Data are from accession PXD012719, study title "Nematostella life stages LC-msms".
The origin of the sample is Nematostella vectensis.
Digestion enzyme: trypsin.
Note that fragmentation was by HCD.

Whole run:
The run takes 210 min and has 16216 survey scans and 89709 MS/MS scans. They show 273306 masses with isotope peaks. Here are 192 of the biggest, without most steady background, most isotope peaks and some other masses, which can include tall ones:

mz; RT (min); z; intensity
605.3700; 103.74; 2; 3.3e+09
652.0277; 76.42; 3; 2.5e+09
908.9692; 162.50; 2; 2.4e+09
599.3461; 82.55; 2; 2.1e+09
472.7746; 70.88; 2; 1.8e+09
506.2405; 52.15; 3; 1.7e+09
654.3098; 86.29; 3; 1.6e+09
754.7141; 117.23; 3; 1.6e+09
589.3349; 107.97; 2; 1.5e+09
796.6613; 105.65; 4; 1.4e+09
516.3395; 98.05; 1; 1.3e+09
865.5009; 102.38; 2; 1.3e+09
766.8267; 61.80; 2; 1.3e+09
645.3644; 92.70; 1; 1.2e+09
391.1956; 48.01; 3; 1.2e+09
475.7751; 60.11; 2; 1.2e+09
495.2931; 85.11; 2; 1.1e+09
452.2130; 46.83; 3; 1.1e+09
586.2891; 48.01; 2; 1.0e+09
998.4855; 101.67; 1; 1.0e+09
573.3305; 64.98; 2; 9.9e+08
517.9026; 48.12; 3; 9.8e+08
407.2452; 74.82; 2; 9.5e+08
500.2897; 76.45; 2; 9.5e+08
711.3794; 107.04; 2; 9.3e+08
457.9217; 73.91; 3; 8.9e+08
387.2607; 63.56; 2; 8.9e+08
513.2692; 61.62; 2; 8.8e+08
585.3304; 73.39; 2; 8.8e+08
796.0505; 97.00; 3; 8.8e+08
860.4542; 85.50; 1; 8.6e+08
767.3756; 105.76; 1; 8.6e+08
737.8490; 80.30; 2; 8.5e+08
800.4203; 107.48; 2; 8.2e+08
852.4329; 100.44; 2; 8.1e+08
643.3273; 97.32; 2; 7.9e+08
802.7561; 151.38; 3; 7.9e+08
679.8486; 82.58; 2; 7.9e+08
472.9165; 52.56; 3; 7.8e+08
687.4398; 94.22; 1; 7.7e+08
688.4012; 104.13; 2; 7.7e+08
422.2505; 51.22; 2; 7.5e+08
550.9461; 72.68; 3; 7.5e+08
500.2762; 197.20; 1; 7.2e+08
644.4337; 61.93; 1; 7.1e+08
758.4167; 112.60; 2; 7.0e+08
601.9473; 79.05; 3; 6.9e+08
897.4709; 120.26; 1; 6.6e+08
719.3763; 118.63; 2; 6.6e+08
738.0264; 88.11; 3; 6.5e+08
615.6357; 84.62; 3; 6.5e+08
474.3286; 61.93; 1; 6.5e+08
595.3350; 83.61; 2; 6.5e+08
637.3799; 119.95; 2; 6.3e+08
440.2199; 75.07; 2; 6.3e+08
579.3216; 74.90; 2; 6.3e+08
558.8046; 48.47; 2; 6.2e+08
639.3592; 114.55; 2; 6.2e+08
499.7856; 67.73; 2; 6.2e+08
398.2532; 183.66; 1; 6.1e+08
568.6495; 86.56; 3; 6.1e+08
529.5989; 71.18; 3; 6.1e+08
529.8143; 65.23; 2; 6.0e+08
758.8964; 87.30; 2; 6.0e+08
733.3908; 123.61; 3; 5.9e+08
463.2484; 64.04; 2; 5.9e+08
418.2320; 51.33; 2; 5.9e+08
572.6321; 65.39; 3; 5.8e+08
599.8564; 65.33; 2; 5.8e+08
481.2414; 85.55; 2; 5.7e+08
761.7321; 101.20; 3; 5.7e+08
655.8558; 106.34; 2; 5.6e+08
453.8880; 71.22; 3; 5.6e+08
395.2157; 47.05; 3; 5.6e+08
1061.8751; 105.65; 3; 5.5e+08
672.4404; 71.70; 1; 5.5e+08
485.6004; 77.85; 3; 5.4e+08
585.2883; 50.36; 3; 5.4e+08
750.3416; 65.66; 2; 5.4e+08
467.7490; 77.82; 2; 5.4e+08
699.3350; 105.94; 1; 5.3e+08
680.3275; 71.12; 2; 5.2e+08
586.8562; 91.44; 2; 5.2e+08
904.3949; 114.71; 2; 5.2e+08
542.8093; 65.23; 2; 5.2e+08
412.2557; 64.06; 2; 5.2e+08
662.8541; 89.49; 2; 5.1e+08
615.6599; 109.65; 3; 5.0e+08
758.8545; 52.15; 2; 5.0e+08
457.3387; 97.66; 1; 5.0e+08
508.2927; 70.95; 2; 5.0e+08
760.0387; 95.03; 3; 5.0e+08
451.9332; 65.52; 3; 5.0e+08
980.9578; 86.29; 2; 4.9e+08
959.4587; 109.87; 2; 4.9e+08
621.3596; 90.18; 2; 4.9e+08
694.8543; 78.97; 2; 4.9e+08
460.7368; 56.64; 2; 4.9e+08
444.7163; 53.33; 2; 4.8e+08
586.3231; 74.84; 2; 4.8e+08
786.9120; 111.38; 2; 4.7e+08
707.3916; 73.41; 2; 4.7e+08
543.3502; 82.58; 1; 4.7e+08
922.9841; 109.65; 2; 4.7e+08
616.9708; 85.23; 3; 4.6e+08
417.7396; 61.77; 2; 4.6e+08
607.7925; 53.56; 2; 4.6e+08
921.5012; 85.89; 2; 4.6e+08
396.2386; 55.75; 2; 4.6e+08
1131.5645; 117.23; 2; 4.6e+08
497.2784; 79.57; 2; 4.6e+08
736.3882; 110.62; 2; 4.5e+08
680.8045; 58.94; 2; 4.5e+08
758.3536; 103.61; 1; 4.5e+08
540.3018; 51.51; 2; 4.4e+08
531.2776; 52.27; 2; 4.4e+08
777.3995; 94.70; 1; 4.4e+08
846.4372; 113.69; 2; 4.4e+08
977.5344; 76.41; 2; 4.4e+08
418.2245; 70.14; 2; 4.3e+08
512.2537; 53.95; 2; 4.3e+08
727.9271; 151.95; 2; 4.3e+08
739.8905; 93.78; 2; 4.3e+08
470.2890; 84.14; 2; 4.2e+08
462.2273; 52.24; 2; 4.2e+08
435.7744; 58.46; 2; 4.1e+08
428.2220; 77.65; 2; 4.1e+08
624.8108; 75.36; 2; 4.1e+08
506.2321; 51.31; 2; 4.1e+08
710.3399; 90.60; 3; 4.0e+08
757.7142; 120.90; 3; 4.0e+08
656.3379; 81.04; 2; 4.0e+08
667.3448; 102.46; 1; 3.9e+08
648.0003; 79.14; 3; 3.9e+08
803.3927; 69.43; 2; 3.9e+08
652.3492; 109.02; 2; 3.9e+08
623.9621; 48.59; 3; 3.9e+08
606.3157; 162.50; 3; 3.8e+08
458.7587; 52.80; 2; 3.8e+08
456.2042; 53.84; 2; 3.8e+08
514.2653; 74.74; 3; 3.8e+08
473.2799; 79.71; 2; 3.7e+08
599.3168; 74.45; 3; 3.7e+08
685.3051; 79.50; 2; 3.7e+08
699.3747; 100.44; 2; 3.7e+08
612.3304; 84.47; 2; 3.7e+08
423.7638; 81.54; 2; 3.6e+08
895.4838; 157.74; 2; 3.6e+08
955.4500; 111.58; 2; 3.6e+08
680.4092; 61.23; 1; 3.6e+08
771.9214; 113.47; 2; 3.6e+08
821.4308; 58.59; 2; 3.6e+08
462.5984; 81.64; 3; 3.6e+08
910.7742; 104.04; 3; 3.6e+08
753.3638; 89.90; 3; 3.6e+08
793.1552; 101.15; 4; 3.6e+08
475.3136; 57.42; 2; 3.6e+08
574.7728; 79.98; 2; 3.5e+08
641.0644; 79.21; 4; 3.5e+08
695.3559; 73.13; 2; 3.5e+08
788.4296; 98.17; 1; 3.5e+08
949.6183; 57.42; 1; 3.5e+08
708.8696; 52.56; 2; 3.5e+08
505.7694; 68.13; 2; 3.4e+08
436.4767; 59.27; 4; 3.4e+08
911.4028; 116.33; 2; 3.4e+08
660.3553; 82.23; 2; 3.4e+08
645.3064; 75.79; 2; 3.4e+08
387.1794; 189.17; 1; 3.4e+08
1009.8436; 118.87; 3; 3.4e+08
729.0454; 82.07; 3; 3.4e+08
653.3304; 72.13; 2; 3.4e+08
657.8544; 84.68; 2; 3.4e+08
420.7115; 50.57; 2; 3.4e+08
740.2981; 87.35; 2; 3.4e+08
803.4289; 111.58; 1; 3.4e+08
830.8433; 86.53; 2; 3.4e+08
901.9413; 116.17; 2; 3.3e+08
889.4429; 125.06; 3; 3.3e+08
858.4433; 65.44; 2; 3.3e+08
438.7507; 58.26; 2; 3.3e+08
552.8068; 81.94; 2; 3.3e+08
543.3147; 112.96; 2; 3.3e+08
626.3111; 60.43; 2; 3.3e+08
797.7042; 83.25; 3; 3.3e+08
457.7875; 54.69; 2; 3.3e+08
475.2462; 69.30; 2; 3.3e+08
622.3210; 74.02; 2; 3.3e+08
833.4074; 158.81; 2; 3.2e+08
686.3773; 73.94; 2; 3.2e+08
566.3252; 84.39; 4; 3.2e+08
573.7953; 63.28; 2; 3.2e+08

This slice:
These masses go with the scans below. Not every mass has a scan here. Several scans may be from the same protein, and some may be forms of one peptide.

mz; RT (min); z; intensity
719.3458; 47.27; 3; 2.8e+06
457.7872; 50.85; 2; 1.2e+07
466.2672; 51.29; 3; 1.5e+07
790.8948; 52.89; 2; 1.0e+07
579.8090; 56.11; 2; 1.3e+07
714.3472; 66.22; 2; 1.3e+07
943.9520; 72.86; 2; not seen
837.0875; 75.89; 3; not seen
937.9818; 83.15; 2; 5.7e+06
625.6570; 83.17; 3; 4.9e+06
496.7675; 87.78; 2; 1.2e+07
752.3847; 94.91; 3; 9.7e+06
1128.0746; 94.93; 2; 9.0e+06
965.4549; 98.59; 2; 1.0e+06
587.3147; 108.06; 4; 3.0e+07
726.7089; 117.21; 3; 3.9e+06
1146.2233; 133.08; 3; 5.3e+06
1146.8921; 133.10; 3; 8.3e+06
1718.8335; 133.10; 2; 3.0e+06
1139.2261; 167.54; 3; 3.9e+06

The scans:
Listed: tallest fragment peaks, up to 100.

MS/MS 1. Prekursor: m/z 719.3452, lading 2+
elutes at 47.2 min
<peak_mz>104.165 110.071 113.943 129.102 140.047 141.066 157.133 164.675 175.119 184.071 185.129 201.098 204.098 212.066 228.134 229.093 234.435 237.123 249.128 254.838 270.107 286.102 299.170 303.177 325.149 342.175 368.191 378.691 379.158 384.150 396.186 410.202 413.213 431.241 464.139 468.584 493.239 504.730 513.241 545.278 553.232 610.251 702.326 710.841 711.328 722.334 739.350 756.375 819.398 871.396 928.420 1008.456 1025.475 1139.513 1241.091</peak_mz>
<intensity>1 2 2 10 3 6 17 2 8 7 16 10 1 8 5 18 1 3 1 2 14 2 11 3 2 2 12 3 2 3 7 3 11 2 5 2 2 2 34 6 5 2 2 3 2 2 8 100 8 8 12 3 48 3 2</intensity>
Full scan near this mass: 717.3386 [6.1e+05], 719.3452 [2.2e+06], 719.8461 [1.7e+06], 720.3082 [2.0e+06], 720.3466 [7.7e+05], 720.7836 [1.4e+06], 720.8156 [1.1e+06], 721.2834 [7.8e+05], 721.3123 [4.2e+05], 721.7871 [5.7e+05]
Hits:
1. ALNNPGDPNNQQR (confidence 0.99)
Source protein: Talin (NEMVEDRAFT_v1g159935, A7RL15)
Peak identities:
175.12	y1
303.18	y2
545.28	y4
756.38	y6
378.69	y6^2
871.40	y7
928.42	y8
1025.48	y9
513.24	y9^2
1139.51	y10
185.13	b2
299.17	b3
413.21	b4
739.35	y6-NH3
1008.46	y9-NH3
504.73	y9-NH3^2
396.19	b4-NH3
493.24	b5-NH3
157.13	a2
201.10	internal NN-CO
228.13	internal LN
229.09	internal NN
270.11	internal PGD
342.18	internal LNN
384.15	internal NPGD

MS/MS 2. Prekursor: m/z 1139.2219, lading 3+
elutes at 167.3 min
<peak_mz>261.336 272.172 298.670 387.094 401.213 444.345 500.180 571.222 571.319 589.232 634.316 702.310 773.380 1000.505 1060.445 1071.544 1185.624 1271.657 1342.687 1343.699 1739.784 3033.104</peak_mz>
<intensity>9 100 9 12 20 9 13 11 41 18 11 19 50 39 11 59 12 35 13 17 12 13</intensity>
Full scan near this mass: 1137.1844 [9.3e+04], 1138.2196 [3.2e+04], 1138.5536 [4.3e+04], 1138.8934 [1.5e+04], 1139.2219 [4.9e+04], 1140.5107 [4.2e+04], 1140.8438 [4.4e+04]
Hits:
1. EC(+57.02)DLAIEDINTVINN(+0.98)LDQASLANISDGLEPR selected as M+2 (confidence 0.25)
2. EC(+57.02)DLAIEDIN(+0.98)TVINNLDQASLANISDGLEPR selected as M+2 (confidence 0.20)
3. EC(+57.02)DLAIEDINTVINNLDQASLANISDGLEPR selected as M+3 (confidence 0.20)
4. EC(+57.02)DLAIEDINTVIN(+0.98)NLDQASLANISDGLEPR selected as M+2 (confidence 0.20)
Source protein: Talin (NEMVEDRAFT_v1g159935, A7RL15)
Peak identities (top candidate):
272.17	y2
401.21	y3
571.32	y5
773.38	y7
1000.51	y9
1071.54	y10
1271.66	y12
1342.69	y13
589.23	b5
702.31	b6
387.09	b3-H2O
500.18	b4-H2O
571.22	b5-H2O
1343.70	y13 13C

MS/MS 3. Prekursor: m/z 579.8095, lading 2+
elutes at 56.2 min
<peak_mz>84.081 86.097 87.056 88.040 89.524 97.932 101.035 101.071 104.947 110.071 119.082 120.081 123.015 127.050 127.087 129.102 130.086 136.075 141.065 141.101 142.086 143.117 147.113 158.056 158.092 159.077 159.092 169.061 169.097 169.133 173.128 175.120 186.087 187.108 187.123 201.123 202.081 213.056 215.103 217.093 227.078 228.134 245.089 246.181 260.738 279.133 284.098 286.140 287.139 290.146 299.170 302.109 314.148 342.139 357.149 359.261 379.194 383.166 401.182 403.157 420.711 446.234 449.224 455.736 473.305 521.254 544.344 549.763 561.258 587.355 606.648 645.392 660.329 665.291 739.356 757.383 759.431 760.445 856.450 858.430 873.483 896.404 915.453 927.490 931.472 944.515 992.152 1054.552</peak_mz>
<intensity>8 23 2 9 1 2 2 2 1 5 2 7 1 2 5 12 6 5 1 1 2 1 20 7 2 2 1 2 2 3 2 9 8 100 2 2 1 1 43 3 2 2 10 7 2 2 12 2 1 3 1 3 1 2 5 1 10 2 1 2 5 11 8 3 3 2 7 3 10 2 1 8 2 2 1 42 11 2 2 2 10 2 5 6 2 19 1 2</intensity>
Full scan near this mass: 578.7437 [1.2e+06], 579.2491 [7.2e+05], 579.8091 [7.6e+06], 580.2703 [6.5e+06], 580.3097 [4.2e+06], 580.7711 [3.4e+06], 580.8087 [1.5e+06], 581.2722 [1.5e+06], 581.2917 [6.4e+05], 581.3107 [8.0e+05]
Hits:
1. DVANNTANLVK (confidence 0.99)
Source protein: Talin (NEMVEDRAFT_v1g159935, A7RL15)
Peak identities:
147.11	y1
246.18	y2
359.26	y3
473.31	y4
544.34	y5
645.39	y6
759.43	y7
873.48	y8
944.52	y9
215.10	b2
286.14	b3
129.10	y1-H2O
130.09	y1-NH3
856.45	y8-NH3
927.49	y9-NH3
896.40	b9-NH3
88.04	a1
187.11	a2
158.09	internal AN-CO
186.09	internal AN
228.13	internal NL
299.17	internal ANL
84.08	immonium K-NH3
86.10	immonium L/I
87.06	immonium N

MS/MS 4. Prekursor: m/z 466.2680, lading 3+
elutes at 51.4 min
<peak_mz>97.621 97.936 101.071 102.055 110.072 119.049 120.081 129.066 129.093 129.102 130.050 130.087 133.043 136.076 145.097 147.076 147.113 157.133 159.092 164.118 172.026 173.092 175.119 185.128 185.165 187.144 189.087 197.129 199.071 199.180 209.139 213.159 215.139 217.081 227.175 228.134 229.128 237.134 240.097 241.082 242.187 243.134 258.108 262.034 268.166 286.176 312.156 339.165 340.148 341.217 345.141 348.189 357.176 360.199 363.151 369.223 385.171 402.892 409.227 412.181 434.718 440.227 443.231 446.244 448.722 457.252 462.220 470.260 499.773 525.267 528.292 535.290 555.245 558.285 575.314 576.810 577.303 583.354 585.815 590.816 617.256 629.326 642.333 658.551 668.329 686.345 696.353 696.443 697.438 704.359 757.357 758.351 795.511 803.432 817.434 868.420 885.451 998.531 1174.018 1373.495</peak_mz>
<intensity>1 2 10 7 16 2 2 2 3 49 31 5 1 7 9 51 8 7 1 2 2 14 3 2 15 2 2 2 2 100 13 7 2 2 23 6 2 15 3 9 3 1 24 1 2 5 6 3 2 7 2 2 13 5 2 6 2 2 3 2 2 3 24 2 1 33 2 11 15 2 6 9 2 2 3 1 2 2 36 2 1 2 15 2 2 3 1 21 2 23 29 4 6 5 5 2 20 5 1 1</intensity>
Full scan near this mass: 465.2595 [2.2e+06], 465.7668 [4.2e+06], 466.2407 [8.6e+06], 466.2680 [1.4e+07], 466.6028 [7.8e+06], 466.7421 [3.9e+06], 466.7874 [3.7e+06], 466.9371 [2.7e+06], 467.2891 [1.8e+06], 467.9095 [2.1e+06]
Hits:
1. LITAIKDNAPGQR (confidence 0.99)
Source protein: Talin (NEMVEDRAFT_v1g159935, A7RL15)
Peak identities:
175.12	y1
360.20	y3
457.25	y4
229.13	y4^2
528.29	y5
642.33	y6
757.36	y7
885.45	y8
443.23	y8^2
998.53	y9
499.77	y9^2
535.29	y10^2
585.82	y11^2
227.18	b2
440.23	y4-NH3
868.42	y8-NH3
434.72	y8-NH3^2
576.81	y11-H2O^2
577.30	y11-NH3^2
199.18	a2
268.17	internal ITA-H2O
286.18	internal ITA
101.07	immonium Q
Probably co-isolated: HVLTIPPR, 2+, precursor 466.79. Ions: b2 237.13, y3 369.22, y5 583.35, y6 696.44, y7 795.51

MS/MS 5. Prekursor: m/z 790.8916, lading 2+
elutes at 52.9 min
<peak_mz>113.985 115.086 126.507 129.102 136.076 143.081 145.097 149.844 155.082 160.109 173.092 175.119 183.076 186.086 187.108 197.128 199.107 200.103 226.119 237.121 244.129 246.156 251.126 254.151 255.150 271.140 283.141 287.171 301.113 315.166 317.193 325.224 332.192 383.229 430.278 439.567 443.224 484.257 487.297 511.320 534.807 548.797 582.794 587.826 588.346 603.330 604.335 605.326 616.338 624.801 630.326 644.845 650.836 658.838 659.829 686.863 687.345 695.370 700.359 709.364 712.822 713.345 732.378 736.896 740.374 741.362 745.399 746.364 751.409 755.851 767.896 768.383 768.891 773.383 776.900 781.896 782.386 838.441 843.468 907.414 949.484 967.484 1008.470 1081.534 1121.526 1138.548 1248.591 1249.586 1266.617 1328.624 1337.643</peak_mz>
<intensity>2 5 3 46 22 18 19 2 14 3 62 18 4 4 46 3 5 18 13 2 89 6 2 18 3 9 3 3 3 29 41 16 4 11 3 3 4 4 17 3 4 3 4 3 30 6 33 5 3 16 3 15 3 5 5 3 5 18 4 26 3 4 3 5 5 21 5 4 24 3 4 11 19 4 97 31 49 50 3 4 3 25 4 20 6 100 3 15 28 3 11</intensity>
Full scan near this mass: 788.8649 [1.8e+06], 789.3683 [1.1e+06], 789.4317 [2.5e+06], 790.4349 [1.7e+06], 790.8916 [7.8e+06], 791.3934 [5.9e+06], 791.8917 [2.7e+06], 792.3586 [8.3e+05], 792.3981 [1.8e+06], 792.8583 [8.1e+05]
Hits:
1. TAAAQGNESYTGIAAR (confidence 0.99)
Source protein: Talin (NEMVEDRAFT_v1g159935, A7RL15)
Peak identities:
175.12	y1
246.16	y2
317.19	y3
430.28	y4
487.30	y5
588.35	y6
751.41	y7
838.44	y8
967.48	y9
1081.53	y10
1138.55	y11
1266.62	y12
1337.64	y13
173.09	b2
244.13	b3
315.17	b4
443.22	b5
1121.53	y11-NH3
1248.59	y12-H2O
1249.59	y12-NH3
624.80	y12-H2O^2
155.08	b2-H2O
226.12	b3-H2O
145.10	a2
287.17	a4
115.09	internal AA-CO
143.08	internal AA
186.09	internal QG
200.10	internal AQ
271.14	internal AAQ
301.11	internal GNE
136.08	immonium Y

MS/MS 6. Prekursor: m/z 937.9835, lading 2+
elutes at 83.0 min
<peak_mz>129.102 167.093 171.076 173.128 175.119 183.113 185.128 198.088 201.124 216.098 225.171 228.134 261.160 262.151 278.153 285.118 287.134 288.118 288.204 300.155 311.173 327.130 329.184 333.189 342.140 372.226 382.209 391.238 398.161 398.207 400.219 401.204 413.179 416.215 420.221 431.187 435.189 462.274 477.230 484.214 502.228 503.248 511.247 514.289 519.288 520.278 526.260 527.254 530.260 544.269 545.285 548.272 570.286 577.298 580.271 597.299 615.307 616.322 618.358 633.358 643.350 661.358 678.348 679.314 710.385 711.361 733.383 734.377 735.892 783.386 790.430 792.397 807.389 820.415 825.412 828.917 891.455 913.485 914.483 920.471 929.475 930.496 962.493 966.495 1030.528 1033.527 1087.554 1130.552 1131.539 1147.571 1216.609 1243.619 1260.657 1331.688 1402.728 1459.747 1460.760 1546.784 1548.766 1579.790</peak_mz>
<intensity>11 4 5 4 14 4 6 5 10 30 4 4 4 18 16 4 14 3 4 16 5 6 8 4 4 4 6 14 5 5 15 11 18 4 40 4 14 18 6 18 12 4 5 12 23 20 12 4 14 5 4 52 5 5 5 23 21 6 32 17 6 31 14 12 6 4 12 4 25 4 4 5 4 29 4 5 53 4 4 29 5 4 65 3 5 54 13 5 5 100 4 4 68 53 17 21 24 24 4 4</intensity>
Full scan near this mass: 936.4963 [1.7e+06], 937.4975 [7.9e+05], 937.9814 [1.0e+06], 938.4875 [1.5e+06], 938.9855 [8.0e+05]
Hits:
1. LSQSGAALNAAASDVVSASR (confidence 0.99)
Source protein: Talin (NEMVEDRAFT_v1g159935, A7RL15)
Peak identities:
175.12	y1
262.15	y2
333.19	y3
420.22	y4
519.29	y5
618.36	y6
733.38	y7
820.42	y8
891.46	y9
962.49	y10
1033.53	y11
1147.57	y12
1260.66	y13
1331.69	y14
1402.73	y15
1459.75	y16
1546.78	y17
201.12	b2
329.18	b3
416.22	b4
544.27	b6
615.31	b7
1130.55	y12-NH3
1243.62	y13-NH3
828.92	y18-H2O^2
183.11	b2-H2O
311.17	b3-H2O
398.21	b4-H2O
526.26	b6-H2O
597.30	b7-H2O
710.39	b8-H2O
711.36	b8-NH3
825.41	b9-NH3
966.50	b11-H2O
173.13	a2
929.48	precursor-NH3^2
185.13	internal AL
198.09	internal SQ-H2O
216.10	internal SQ
228.13	internal LN
287.13	internal SGAA
401.20	internal SDVV
1460.76	y16 13C

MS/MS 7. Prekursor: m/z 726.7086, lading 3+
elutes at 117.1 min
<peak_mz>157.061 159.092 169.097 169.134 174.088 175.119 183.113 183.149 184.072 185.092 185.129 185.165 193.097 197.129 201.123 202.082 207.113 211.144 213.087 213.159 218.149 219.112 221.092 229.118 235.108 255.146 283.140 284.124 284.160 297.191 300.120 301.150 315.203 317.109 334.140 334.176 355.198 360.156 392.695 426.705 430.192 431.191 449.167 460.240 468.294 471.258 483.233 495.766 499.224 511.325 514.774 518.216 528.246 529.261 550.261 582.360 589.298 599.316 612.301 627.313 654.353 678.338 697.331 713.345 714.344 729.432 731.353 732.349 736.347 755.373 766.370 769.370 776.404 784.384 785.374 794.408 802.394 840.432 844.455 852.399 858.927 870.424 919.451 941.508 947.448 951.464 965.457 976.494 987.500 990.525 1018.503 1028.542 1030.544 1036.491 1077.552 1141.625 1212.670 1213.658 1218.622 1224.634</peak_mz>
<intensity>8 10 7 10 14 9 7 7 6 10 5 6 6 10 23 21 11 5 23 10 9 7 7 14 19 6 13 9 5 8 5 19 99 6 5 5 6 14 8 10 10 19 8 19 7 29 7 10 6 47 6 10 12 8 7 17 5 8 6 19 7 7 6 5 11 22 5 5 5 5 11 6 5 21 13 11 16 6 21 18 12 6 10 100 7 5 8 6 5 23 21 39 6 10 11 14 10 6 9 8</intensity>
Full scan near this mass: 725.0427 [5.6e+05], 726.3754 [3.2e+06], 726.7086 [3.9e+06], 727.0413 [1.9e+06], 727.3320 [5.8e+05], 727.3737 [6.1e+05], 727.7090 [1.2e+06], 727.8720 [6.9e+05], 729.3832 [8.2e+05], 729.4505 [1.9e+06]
Hits:
1. NSVESLTAYALSPDFAPVPAK selected as M+1 (confidence 0.99)
Source protein: Talin (NEMVEDRAFT_v1g159935, A7RL15)
Peak identities:
218.15	y2
315.20	y3
511.33	y5
582.36	y6
729.43	y7
844.46	y8
941.51	y9
471.26	y9^2
1028.54	y10
514.77	y10^2
1141.63	y11
1212.67	y12
202.08	b2
301.15	b3
430.19	b4
731.35	b7
802.39	b8
965.46	b9
1036.49	b10
201.12	y2-NH3
297.19	y3-H2O
184.07	b2-H2O
283.14	b3-H2O
284.12	b3-NH3
612.30	b6-H2O
713.35	b7-H2O
784.38	b8-H2O
785.37	b8-NH3
947.45	b9-H2O
174.09	a2
169.10	internal AP
169.13	internal PV-CO
185.09	internal SP
185.13	internal AL
197.13	internal PV
207.11	internal AY-CO
213.09	internal PD
219.11	internal FA
229.12	internal VE
235.11	internal AY
300.12	internal SPD
334.14	internal DFA
360.16	internal PDF
431.19	internal PDFA
528.25	internal PDFAP
627.31	internal PDFAPV
714.34	b7-H2O 13C

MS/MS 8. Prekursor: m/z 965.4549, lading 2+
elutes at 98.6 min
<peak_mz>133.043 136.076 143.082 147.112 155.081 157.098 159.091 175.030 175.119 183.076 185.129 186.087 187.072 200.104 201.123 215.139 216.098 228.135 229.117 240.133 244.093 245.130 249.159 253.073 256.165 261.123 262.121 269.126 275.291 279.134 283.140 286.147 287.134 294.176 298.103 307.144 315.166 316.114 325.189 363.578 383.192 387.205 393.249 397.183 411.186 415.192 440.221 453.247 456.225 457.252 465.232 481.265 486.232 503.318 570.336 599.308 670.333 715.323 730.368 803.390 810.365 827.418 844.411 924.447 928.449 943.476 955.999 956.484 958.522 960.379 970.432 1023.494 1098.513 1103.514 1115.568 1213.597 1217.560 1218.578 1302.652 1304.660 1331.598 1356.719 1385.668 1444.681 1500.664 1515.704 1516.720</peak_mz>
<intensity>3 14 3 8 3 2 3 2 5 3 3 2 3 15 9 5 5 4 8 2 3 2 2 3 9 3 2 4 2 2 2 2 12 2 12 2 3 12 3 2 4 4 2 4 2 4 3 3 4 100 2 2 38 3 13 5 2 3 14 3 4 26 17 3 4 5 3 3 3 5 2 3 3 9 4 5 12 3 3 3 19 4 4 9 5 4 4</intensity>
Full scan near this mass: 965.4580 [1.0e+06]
Hits:
1. (+43.01)-GVSQALNNC(+57.02)VNC(+57.02)LPGQR (confidence 0.90)
Source protein: Talin (NEMVEDRAFT_v1g159935, A7RL15)
Peak identities:
175.12	y1
457.25	y4
570.34	y5
730.37	y6
844.41	y7
943.48	y8
1103.51	y9
1217.56	y10
1331.60	y11
1444.68	y12
1515.70	y13
200.10	b2
287.13	b3
415.19	b4
486.23	b5
286.15	y2-NH3
440.22	y4-NH3
269.13	b3-H2O
397.18	b4-H2O
155.08	internal PG
185.13	internal AL
186.09	internal GQ
216.10	internal SQ
228.14	internal LN
283.14	internal PGQ
315.17	internal VSQ
133.04	immonium C(cam)

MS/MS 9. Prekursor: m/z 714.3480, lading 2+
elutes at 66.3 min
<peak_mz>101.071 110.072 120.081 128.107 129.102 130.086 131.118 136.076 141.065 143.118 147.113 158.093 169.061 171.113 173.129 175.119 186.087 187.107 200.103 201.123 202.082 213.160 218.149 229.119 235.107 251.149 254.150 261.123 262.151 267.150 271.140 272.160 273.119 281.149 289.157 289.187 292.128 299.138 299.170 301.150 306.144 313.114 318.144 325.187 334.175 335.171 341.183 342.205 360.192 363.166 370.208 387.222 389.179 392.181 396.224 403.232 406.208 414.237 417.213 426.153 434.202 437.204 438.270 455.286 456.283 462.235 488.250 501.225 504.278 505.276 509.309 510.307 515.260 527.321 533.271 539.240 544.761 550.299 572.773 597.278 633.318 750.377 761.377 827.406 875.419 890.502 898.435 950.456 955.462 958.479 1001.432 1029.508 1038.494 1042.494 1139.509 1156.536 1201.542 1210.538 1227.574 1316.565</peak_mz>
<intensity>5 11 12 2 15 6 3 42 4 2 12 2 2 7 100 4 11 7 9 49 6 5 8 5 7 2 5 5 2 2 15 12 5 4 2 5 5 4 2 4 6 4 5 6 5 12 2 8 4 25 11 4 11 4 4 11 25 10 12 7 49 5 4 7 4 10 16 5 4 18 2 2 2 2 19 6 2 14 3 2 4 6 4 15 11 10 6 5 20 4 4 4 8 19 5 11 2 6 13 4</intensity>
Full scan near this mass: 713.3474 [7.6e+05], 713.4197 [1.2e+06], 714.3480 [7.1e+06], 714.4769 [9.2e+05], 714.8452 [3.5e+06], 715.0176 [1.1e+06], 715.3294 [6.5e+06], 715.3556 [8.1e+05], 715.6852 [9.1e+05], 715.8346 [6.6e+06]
Hits:
1. SIANSGANYFNAAK (confidence 0.99)
Source protein: Talin (NEMVEDRAFT_v1g159935, A7RL15)
Peak identities:
147.11	y1
218.15	y2
289.19	y3
403.23	y4
550.30	y5
827.41	y7
898.44	y8
955.46	y9
1042.49	y10
1156.54	y11
1227.57	y12
201.12	b2
272.16	b3
1139.51	b11
1210.54	b12
129.10	y1-H2O
130.09	y1-NH3
533.27	y5-NH3
254.15	b3-H2O
173.13	a2
158.09	internal AN-CO
186.09	internal AN
202.08	internal NS
273.12	internal ANS
299.17	internal IAN
120.08	immonium F
136.08	immonium Y

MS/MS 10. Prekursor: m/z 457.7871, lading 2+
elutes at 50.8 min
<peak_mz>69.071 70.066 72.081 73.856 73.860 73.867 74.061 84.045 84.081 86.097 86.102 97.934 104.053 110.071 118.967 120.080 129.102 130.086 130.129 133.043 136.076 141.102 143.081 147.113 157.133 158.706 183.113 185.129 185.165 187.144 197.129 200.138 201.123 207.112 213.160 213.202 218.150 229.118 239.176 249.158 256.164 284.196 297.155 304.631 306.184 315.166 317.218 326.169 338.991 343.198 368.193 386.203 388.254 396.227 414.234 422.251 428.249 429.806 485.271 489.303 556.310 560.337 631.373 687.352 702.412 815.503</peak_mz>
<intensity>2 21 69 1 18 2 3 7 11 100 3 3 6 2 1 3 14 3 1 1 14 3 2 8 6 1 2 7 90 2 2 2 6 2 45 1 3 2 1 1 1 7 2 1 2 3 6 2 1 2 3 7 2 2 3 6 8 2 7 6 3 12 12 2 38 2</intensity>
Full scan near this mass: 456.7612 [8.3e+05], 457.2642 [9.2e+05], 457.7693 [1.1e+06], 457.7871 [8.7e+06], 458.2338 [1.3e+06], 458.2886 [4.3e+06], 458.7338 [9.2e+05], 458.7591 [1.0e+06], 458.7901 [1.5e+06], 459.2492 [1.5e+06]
Hits:
1. VLAAATAVAK (confidence 0.99)
Source protein: Talin (NEMVEDRAFT_v1g159935, A7RL15)
Peak identities:
147.11	y1
218.15	y2
317.22	y3
388.25	y4
489.30	y5
560.34	y6
631.37	y7
702.41	y8
815.50	y9
213.16	b2
284.20	b3
129.10	y1-H2O
130.09	y1-NH3
200.14	y2-H2O
201.12	y2-NH3
343.20	y8-NH3^2
185.17	a2
143.08	internal AA
157.13	internal LA-CO
185.13	internal LA
256.16	internal LAA
315.17	internal AAAT
72.08	immonium V
74.06	immonium T
84.08	immonium K-NH3
86.10	immonium L/I

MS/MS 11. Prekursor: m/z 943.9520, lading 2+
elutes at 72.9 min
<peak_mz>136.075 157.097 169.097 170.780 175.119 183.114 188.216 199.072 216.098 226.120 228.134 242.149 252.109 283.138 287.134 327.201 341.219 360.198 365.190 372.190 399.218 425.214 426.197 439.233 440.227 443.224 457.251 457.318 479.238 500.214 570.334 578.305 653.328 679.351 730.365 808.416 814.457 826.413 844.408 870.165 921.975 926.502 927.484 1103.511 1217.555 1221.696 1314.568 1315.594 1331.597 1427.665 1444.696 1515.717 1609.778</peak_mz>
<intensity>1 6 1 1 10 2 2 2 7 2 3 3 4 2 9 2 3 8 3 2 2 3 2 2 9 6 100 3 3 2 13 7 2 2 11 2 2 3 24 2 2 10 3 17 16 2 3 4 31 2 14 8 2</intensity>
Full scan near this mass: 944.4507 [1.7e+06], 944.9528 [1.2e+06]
Relative to scan 8, the neutral mass is about 43.01 Da lighter. Recurring here: that scan's y4, y5, y6, y7, y9, y10, y11 and y13. Moved by the same mass: that scan's b2 to 157.10, b4 to 372.19, b5 to 443.22.
Hits:
1. GVSQALNNC(+57.02)VNC(+57.02)LPGQR (confidence 0.99)
Source protein: Talin (NEMVEDRAFT_v1g159935, A7RL15)
Peak identities:
175.12	y1
360.20	y3
457.25	y4
570.33	y5
730.37	y6
844.41	y7
1103.51	y9
1217.56	y10
1331.60	y11
1515.72	y13
157.10	b2
372.19	b4
443.22	b5
440.23	y4-NH3
1314.57	y11-NH3
1427.67	y12-NH3
226.12	b3-H2O
425.21	b5-H2O
426.20	b5-NH3
653.33	b7-NH3
216.10	internal SQ
228.13	internal LN
283.14	internal PGQ
287.13	internal SQA

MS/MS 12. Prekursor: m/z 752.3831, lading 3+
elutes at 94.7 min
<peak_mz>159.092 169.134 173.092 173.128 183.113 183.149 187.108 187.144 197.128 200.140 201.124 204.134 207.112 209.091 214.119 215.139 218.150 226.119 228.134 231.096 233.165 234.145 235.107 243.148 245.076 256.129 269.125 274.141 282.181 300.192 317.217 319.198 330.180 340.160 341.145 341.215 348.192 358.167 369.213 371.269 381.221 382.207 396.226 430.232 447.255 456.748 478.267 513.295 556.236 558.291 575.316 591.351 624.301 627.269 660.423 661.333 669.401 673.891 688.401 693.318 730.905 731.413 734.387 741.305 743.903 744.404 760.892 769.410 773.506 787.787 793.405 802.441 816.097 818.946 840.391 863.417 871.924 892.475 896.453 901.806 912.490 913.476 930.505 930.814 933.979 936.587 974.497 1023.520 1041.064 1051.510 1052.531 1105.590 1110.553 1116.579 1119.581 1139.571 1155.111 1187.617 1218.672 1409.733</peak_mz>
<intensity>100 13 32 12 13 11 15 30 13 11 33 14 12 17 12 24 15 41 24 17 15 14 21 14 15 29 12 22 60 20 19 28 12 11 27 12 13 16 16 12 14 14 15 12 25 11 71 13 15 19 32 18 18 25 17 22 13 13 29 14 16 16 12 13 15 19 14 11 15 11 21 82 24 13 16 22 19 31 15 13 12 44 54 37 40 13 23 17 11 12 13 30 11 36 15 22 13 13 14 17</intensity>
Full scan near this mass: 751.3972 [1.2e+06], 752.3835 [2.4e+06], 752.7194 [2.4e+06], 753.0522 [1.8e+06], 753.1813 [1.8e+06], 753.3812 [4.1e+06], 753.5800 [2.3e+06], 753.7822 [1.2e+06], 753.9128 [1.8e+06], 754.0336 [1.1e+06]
Hits:
1. LSVVNPQDTNAWQNLQQTAK (confidence 0.99)
Source protein: Talin (NEMVEDRAFT_v1g159935, A7RL15)
Peak identities:
218.15	y2
319.20	y3
447.26	y4
575.32	y5
688.40	y6
802.44	y7
930.51	y8
1116.58	y9
1187.62	y10
871.92	y15^2
201.12	b2
300.19	b3
1139.57	b11
200.14	y2-H2O
430.23	y4-NH3
558.29	y5-NH3
912.49	y8-H2O
913.48	y8-NH3
456.75	y8-H2O^2
863.42	y15-NH3^2
183.11	b2-H2O
282.18	b3-H2O
1051.51	b10-NH3
173.13	a2
340.16	internal NPQ
341.15	internal PQD
556.24	internal PQDTN
159.09	immonium W

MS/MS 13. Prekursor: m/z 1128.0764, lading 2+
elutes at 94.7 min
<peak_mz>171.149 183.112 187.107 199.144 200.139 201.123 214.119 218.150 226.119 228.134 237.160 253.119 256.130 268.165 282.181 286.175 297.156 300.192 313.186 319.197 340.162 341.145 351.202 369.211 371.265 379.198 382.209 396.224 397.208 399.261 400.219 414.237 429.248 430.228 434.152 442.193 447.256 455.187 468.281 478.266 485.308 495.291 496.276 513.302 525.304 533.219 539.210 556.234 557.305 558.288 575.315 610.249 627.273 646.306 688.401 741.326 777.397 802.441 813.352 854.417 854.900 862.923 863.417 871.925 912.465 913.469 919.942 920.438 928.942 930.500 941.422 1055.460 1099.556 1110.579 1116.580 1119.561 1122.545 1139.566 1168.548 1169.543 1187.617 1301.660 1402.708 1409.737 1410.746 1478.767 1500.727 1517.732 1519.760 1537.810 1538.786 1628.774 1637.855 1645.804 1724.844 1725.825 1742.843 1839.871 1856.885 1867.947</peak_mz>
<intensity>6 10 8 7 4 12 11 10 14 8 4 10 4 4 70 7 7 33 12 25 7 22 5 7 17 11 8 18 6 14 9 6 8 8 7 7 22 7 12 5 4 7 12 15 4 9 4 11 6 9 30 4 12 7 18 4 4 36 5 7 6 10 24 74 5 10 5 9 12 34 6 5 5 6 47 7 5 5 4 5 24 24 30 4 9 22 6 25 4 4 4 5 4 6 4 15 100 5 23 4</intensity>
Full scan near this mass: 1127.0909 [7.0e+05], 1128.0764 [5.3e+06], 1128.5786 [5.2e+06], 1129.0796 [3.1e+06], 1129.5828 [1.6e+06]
The same neutral mass as scan 12, in a different charge state and at about the same time. The peaks in common include that scan's y4, y5, y6, y7, y8, y9, y10 and y15^2.
Hits:
1. LSVVNPQDTNAWQNLQQTAK (confidence 0.99)
Source protein: Talin (NEMVEDRAFT_v1g159935, A7RL15)
Peak identities:
218.15	y2
319.20	y3
447.26	y4
575.32	y5
688.40	y6
802.44	y7
930.50	y8
1116.58	y9
1187.62	y10
1301.66	y11
1402.71	y12
1517.73	y13
1645.80	y14
1742.84	y15
871.93	y15^2
1856.89	y16
928.94	y16^2
201.12	b2
300.19	b3
399.26	b4
513.30	b5
1139.57	b11
200.14	y2-H2O
429.25	y4-H2O
430.23	y4-NH3
557.31	y5-H2O
558.29	y5-NH3
913.47	y8-NH3
1099.56	y9-NH3
1628.77	y14-NH3
1724.84	y15-H2O
1725.83	y15-NH3
862.92	y15-H2O^2
863.42	y15-NH3^2
1839.87	y16-NH3
919.94	y16-H2O^2
920.44	y16-NH3^2
183.11	b2-H2O
282.18	b3-H2O
495.29	b5-H2O
496.28	b5-NH3
1122.55	b11-NH3
371.27	a4
485.31	a5
1119.56	precursor-NH3^2
171.15	internal VV-CO
187.11	internal SV
199.14	internal VV
214.12	internal VN
226.12	internal PQ
228.13	internal NL
268.17	internal SVV-H2O
286.18	internal SVV
313.19	internal VVN
340.16	internal NPQ
341.15	internal PQD
400.22	internal SVVN
442.19	internal PQDT
455.19	internal NPQD
556.23	internal PQDTN
627.27	internal PQDTNA

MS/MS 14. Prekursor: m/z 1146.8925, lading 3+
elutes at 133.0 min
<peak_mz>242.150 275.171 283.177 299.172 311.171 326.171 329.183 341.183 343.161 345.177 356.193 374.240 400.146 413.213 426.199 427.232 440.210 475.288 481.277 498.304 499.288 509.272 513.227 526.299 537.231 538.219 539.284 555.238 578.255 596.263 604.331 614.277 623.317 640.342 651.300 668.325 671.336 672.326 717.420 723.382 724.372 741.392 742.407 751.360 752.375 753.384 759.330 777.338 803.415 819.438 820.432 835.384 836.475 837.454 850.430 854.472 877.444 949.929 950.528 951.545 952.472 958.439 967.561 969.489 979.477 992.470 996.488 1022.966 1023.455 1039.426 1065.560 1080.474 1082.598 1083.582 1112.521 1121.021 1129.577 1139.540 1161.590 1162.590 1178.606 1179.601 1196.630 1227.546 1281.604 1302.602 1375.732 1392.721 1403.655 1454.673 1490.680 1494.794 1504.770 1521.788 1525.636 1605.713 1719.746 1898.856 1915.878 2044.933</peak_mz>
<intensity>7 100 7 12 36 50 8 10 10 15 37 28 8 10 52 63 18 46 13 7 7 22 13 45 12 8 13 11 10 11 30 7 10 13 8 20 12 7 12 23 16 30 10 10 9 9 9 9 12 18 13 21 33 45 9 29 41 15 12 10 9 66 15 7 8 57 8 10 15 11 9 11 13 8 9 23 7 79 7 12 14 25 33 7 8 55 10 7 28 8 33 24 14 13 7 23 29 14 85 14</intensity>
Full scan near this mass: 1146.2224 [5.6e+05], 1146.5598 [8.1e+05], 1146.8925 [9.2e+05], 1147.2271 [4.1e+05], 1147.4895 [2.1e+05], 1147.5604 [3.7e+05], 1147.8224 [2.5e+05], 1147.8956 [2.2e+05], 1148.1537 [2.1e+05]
Hits:
1. NIQAVNTILDNPVEPVNDSTYFDC(+57.02)LETVAGK selected as M+2 (confidence 0.99)
Source protein: Talin (NEMVEDRAFT_v1g159935, A7RL15)
Peak identities:
275.17	y3
374.24	y4
475.29	y5
604.33	y6
717.42	y7
877.44	y8
992.47	y9
1139.54	y10
1302.60	y11
1403.66	y12
1490.68	y13
1605.71	y14
1719.75	y15
1915.88	y17
958.44	y17^2
2044.93	y18
1022.97	y18^2
1121.02	y20^2
356.19	b3
427.23	b4
526.30	b5
640.34	b6
741.39	b7
854.47	b8
967.56	b9
1082.60	b10
1196.63	b11
1521.79	b14
1898.86	y17-NH3
949.93	y17-NH3^2
1112.52	y20-NH3^2
509.27	b5-NH3
623.32	b6-NH3
723.38	b7-H2O
724.37	b7-NH3
837.45	b8-NH3
950.53	b9-NH3
1065.56	b10-NH3
1178.61	b11-H2O
1179.60	b11-NH3
1375.73	b13-NH3
1504.77	b14-NH3
498.30	a5
242.15	internal IQ
299.17	internal QAV
311.17	internal NPV
326.17	internal PVE
329.18	internal NTI
343.16	internal LDN
413.21	internal QAVN
426.20	internal DNPV
513.23	internal PVNDS
614.28	internal PVNDST

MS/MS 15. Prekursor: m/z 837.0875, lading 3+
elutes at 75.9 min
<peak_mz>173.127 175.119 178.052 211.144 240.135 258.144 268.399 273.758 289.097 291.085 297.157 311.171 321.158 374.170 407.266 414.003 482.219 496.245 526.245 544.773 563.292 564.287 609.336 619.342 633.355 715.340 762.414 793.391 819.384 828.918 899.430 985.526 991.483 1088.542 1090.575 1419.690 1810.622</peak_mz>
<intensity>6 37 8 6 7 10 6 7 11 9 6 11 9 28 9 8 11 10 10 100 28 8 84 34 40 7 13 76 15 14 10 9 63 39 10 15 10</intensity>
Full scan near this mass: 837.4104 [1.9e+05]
Hits:
1. AVSAASQALSKEEFPPTTEPYQR selected as M+2 (confidence 0.90)
Source protein: Talin (NEMVEDRAFT_v1g159935, A7RL15)
Peak identities:
175.12	y1
563.29	y4
793.39	y6
991.48	y8
496.25	y8^2
1088.54	y9
544.77	y9^2
258.14	b3
1419.69	b14
240.14	b3-H2O
311.17	b4-H2O
374.17	internal EFP

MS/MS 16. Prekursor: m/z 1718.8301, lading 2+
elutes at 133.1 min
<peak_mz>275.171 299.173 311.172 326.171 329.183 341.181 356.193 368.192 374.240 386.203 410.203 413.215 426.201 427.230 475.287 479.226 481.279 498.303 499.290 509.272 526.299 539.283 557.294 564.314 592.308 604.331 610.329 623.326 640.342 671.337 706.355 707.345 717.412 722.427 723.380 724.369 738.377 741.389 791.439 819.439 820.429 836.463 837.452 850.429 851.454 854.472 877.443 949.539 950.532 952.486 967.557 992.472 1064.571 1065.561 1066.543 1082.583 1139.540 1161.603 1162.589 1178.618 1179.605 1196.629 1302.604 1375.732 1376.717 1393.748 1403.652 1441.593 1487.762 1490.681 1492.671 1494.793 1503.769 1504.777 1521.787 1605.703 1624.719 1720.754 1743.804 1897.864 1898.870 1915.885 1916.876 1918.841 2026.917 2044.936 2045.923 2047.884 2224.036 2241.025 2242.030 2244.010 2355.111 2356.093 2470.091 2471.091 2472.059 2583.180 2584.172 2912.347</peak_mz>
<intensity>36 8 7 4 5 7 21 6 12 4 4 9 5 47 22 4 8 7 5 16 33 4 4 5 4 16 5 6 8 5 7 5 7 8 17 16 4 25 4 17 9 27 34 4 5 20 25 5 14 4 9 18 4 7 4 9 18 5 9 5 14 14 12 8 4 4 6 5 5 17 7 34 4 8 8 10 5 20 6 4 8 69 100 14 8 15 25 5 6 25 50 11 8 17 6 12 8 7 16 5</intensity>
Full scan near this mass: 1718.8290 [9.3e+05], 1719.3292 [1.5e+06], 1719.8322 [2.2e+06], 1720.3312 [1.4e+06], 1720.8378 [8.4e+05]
Hits:
1. NIQAVNTILDNPVEPVNDSTYFDC(+57.02)LETVAGK (confidence 0.99)
Source protein: Talin (NEMVEDRAFT_v1g159935, A7RL15)
Peak identities:
275.17	y3
374.24	y4
475.29	y5
604.33	y6
717.41	y7
877.44	y8
992.47	y9
1139.54	y10
1302.60	y11
1403.65	y12
1490.68	y13
1605.70	y14
1915.89	y17
2241.03	y20
2470.09	y22
2583.18	y23
356.19	b3
427.23	b4
526.30	b5
640.34	b6
741.39	b7
854.47	b8
967.56	b9
1082.58	b10
1196.63	b11
1521.79	b14
1897.86	y17-H2O
2026.92	y18-H2O
410.20	b4-NH3
509.27	b5-NH3
723.38	b7-H2O
724.37	b7-NH3
836.46	b8-H2O
837.45	b8-NH3
949.54	b9-H2O
950.53	b9-NH3
1064.57	b10-H2O
1065.56	b10-NH3
1178.62	b11-H2O
1179.61	b11-NH3
1375.73	b13-NH3
1503.77	b14-H2O
1504.78	b14-NH3
498.30	a5
299.17	internal QAV
311.17	internal NPV
326.17	internal PVE
329.18	internal NTI
386.20	internal AVNT
413.22	internal QAVN
426.20	internal DNPV
1898.87	y17-H2O 13C
1916.88	y17 13C
2242.03	y20 13C
2471.09	y22 13C
2584.17	y23 13C

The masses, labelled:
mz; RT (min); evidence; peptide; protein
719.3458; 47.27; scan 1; ALNNPGDPNNQQR; Talin (A7RL15)
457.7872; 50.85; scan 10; VLAAATAVAK; Talin (A7RL15)
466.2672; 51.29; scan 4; LITAIKDNAPGQR; Talin (A7RL15)
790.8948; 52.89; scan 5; TAAAQGNESYTGIAAR; Talin (A7RL15)
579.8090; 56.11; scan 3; DVANNTANLVK; Talin (A7RL15)
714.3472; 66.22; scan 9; SIANSGANYFNAAK; Talin (A7RL15)
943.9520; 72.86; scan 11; GVSQALNNC(+57.02)VNC(+57.02)LPGQR; Talin (A7RL15)
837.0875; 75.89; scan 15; AVSAASQALSKEEFPPTTEPYQR selected as M+2; Talin (A7RL15)
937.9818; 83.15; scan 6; LSQSGAALNAAASDVVSASR; Talin (A7RL15)
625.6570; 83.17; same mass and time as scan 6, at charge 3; LSQSGAALNAAASDVVSASR; Talin (A7RL15)
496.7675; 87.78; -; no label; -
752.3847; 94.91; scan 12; LSVVNPQDTNAWQNLQQTAK; Talin (A7RL15)
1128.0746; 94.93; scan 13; LSVVNPQDTNAWQNLQQTAK; Talin (A7RL15)
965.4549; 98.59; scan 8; (+43.01)-GVSQALNNC(+57.02)VNC(+57.02)LPGQR; Talin (A7RL15)
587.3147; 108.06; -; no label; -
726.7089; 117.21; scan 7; NSVESLTAYALSPDFAPVPAK selected as M+1; Talin (A7RL15)
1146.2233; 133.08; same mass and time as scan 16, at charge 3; NIQAVNTILDNPVEPVNDSTYFDC(+57.02)LETVAGK; Talin (A7RL15)
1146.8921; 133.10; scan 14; NIQAVNTILDNPVEPVNDSTYFDC(+57.02)LETVAGK selected as M+2; Talin (A7RL15)
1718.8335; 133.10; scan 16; NIQAVNTILDNPVEPVNDSTYFDC(+57.02)LETVAGK; Talin (A7RL15)
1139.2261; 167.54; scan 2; EC(+57.02)DLAIEDINTVINN(+0.98)LDQASLANISDGLEPR selected as M+2 (uncertain); Talin (A7RL15)

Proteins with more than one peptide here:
- Scans 1, 2, 3, 4, 5, 6, 7, 8, 9, 10, 11, 12, 13, 14, 15 and 16: 13 peptides of Talin (NEMVEDRAFT_v1g159935, A7RL15). These scans cover residues 1123-1138, 1188-1200, 1207-1223, 1231-1253, 1258-1277, 1385-1415, 1507-1516, 1547-1557, 1583-1603, 1621-1654 and 1663-1706 of its 2506 residues.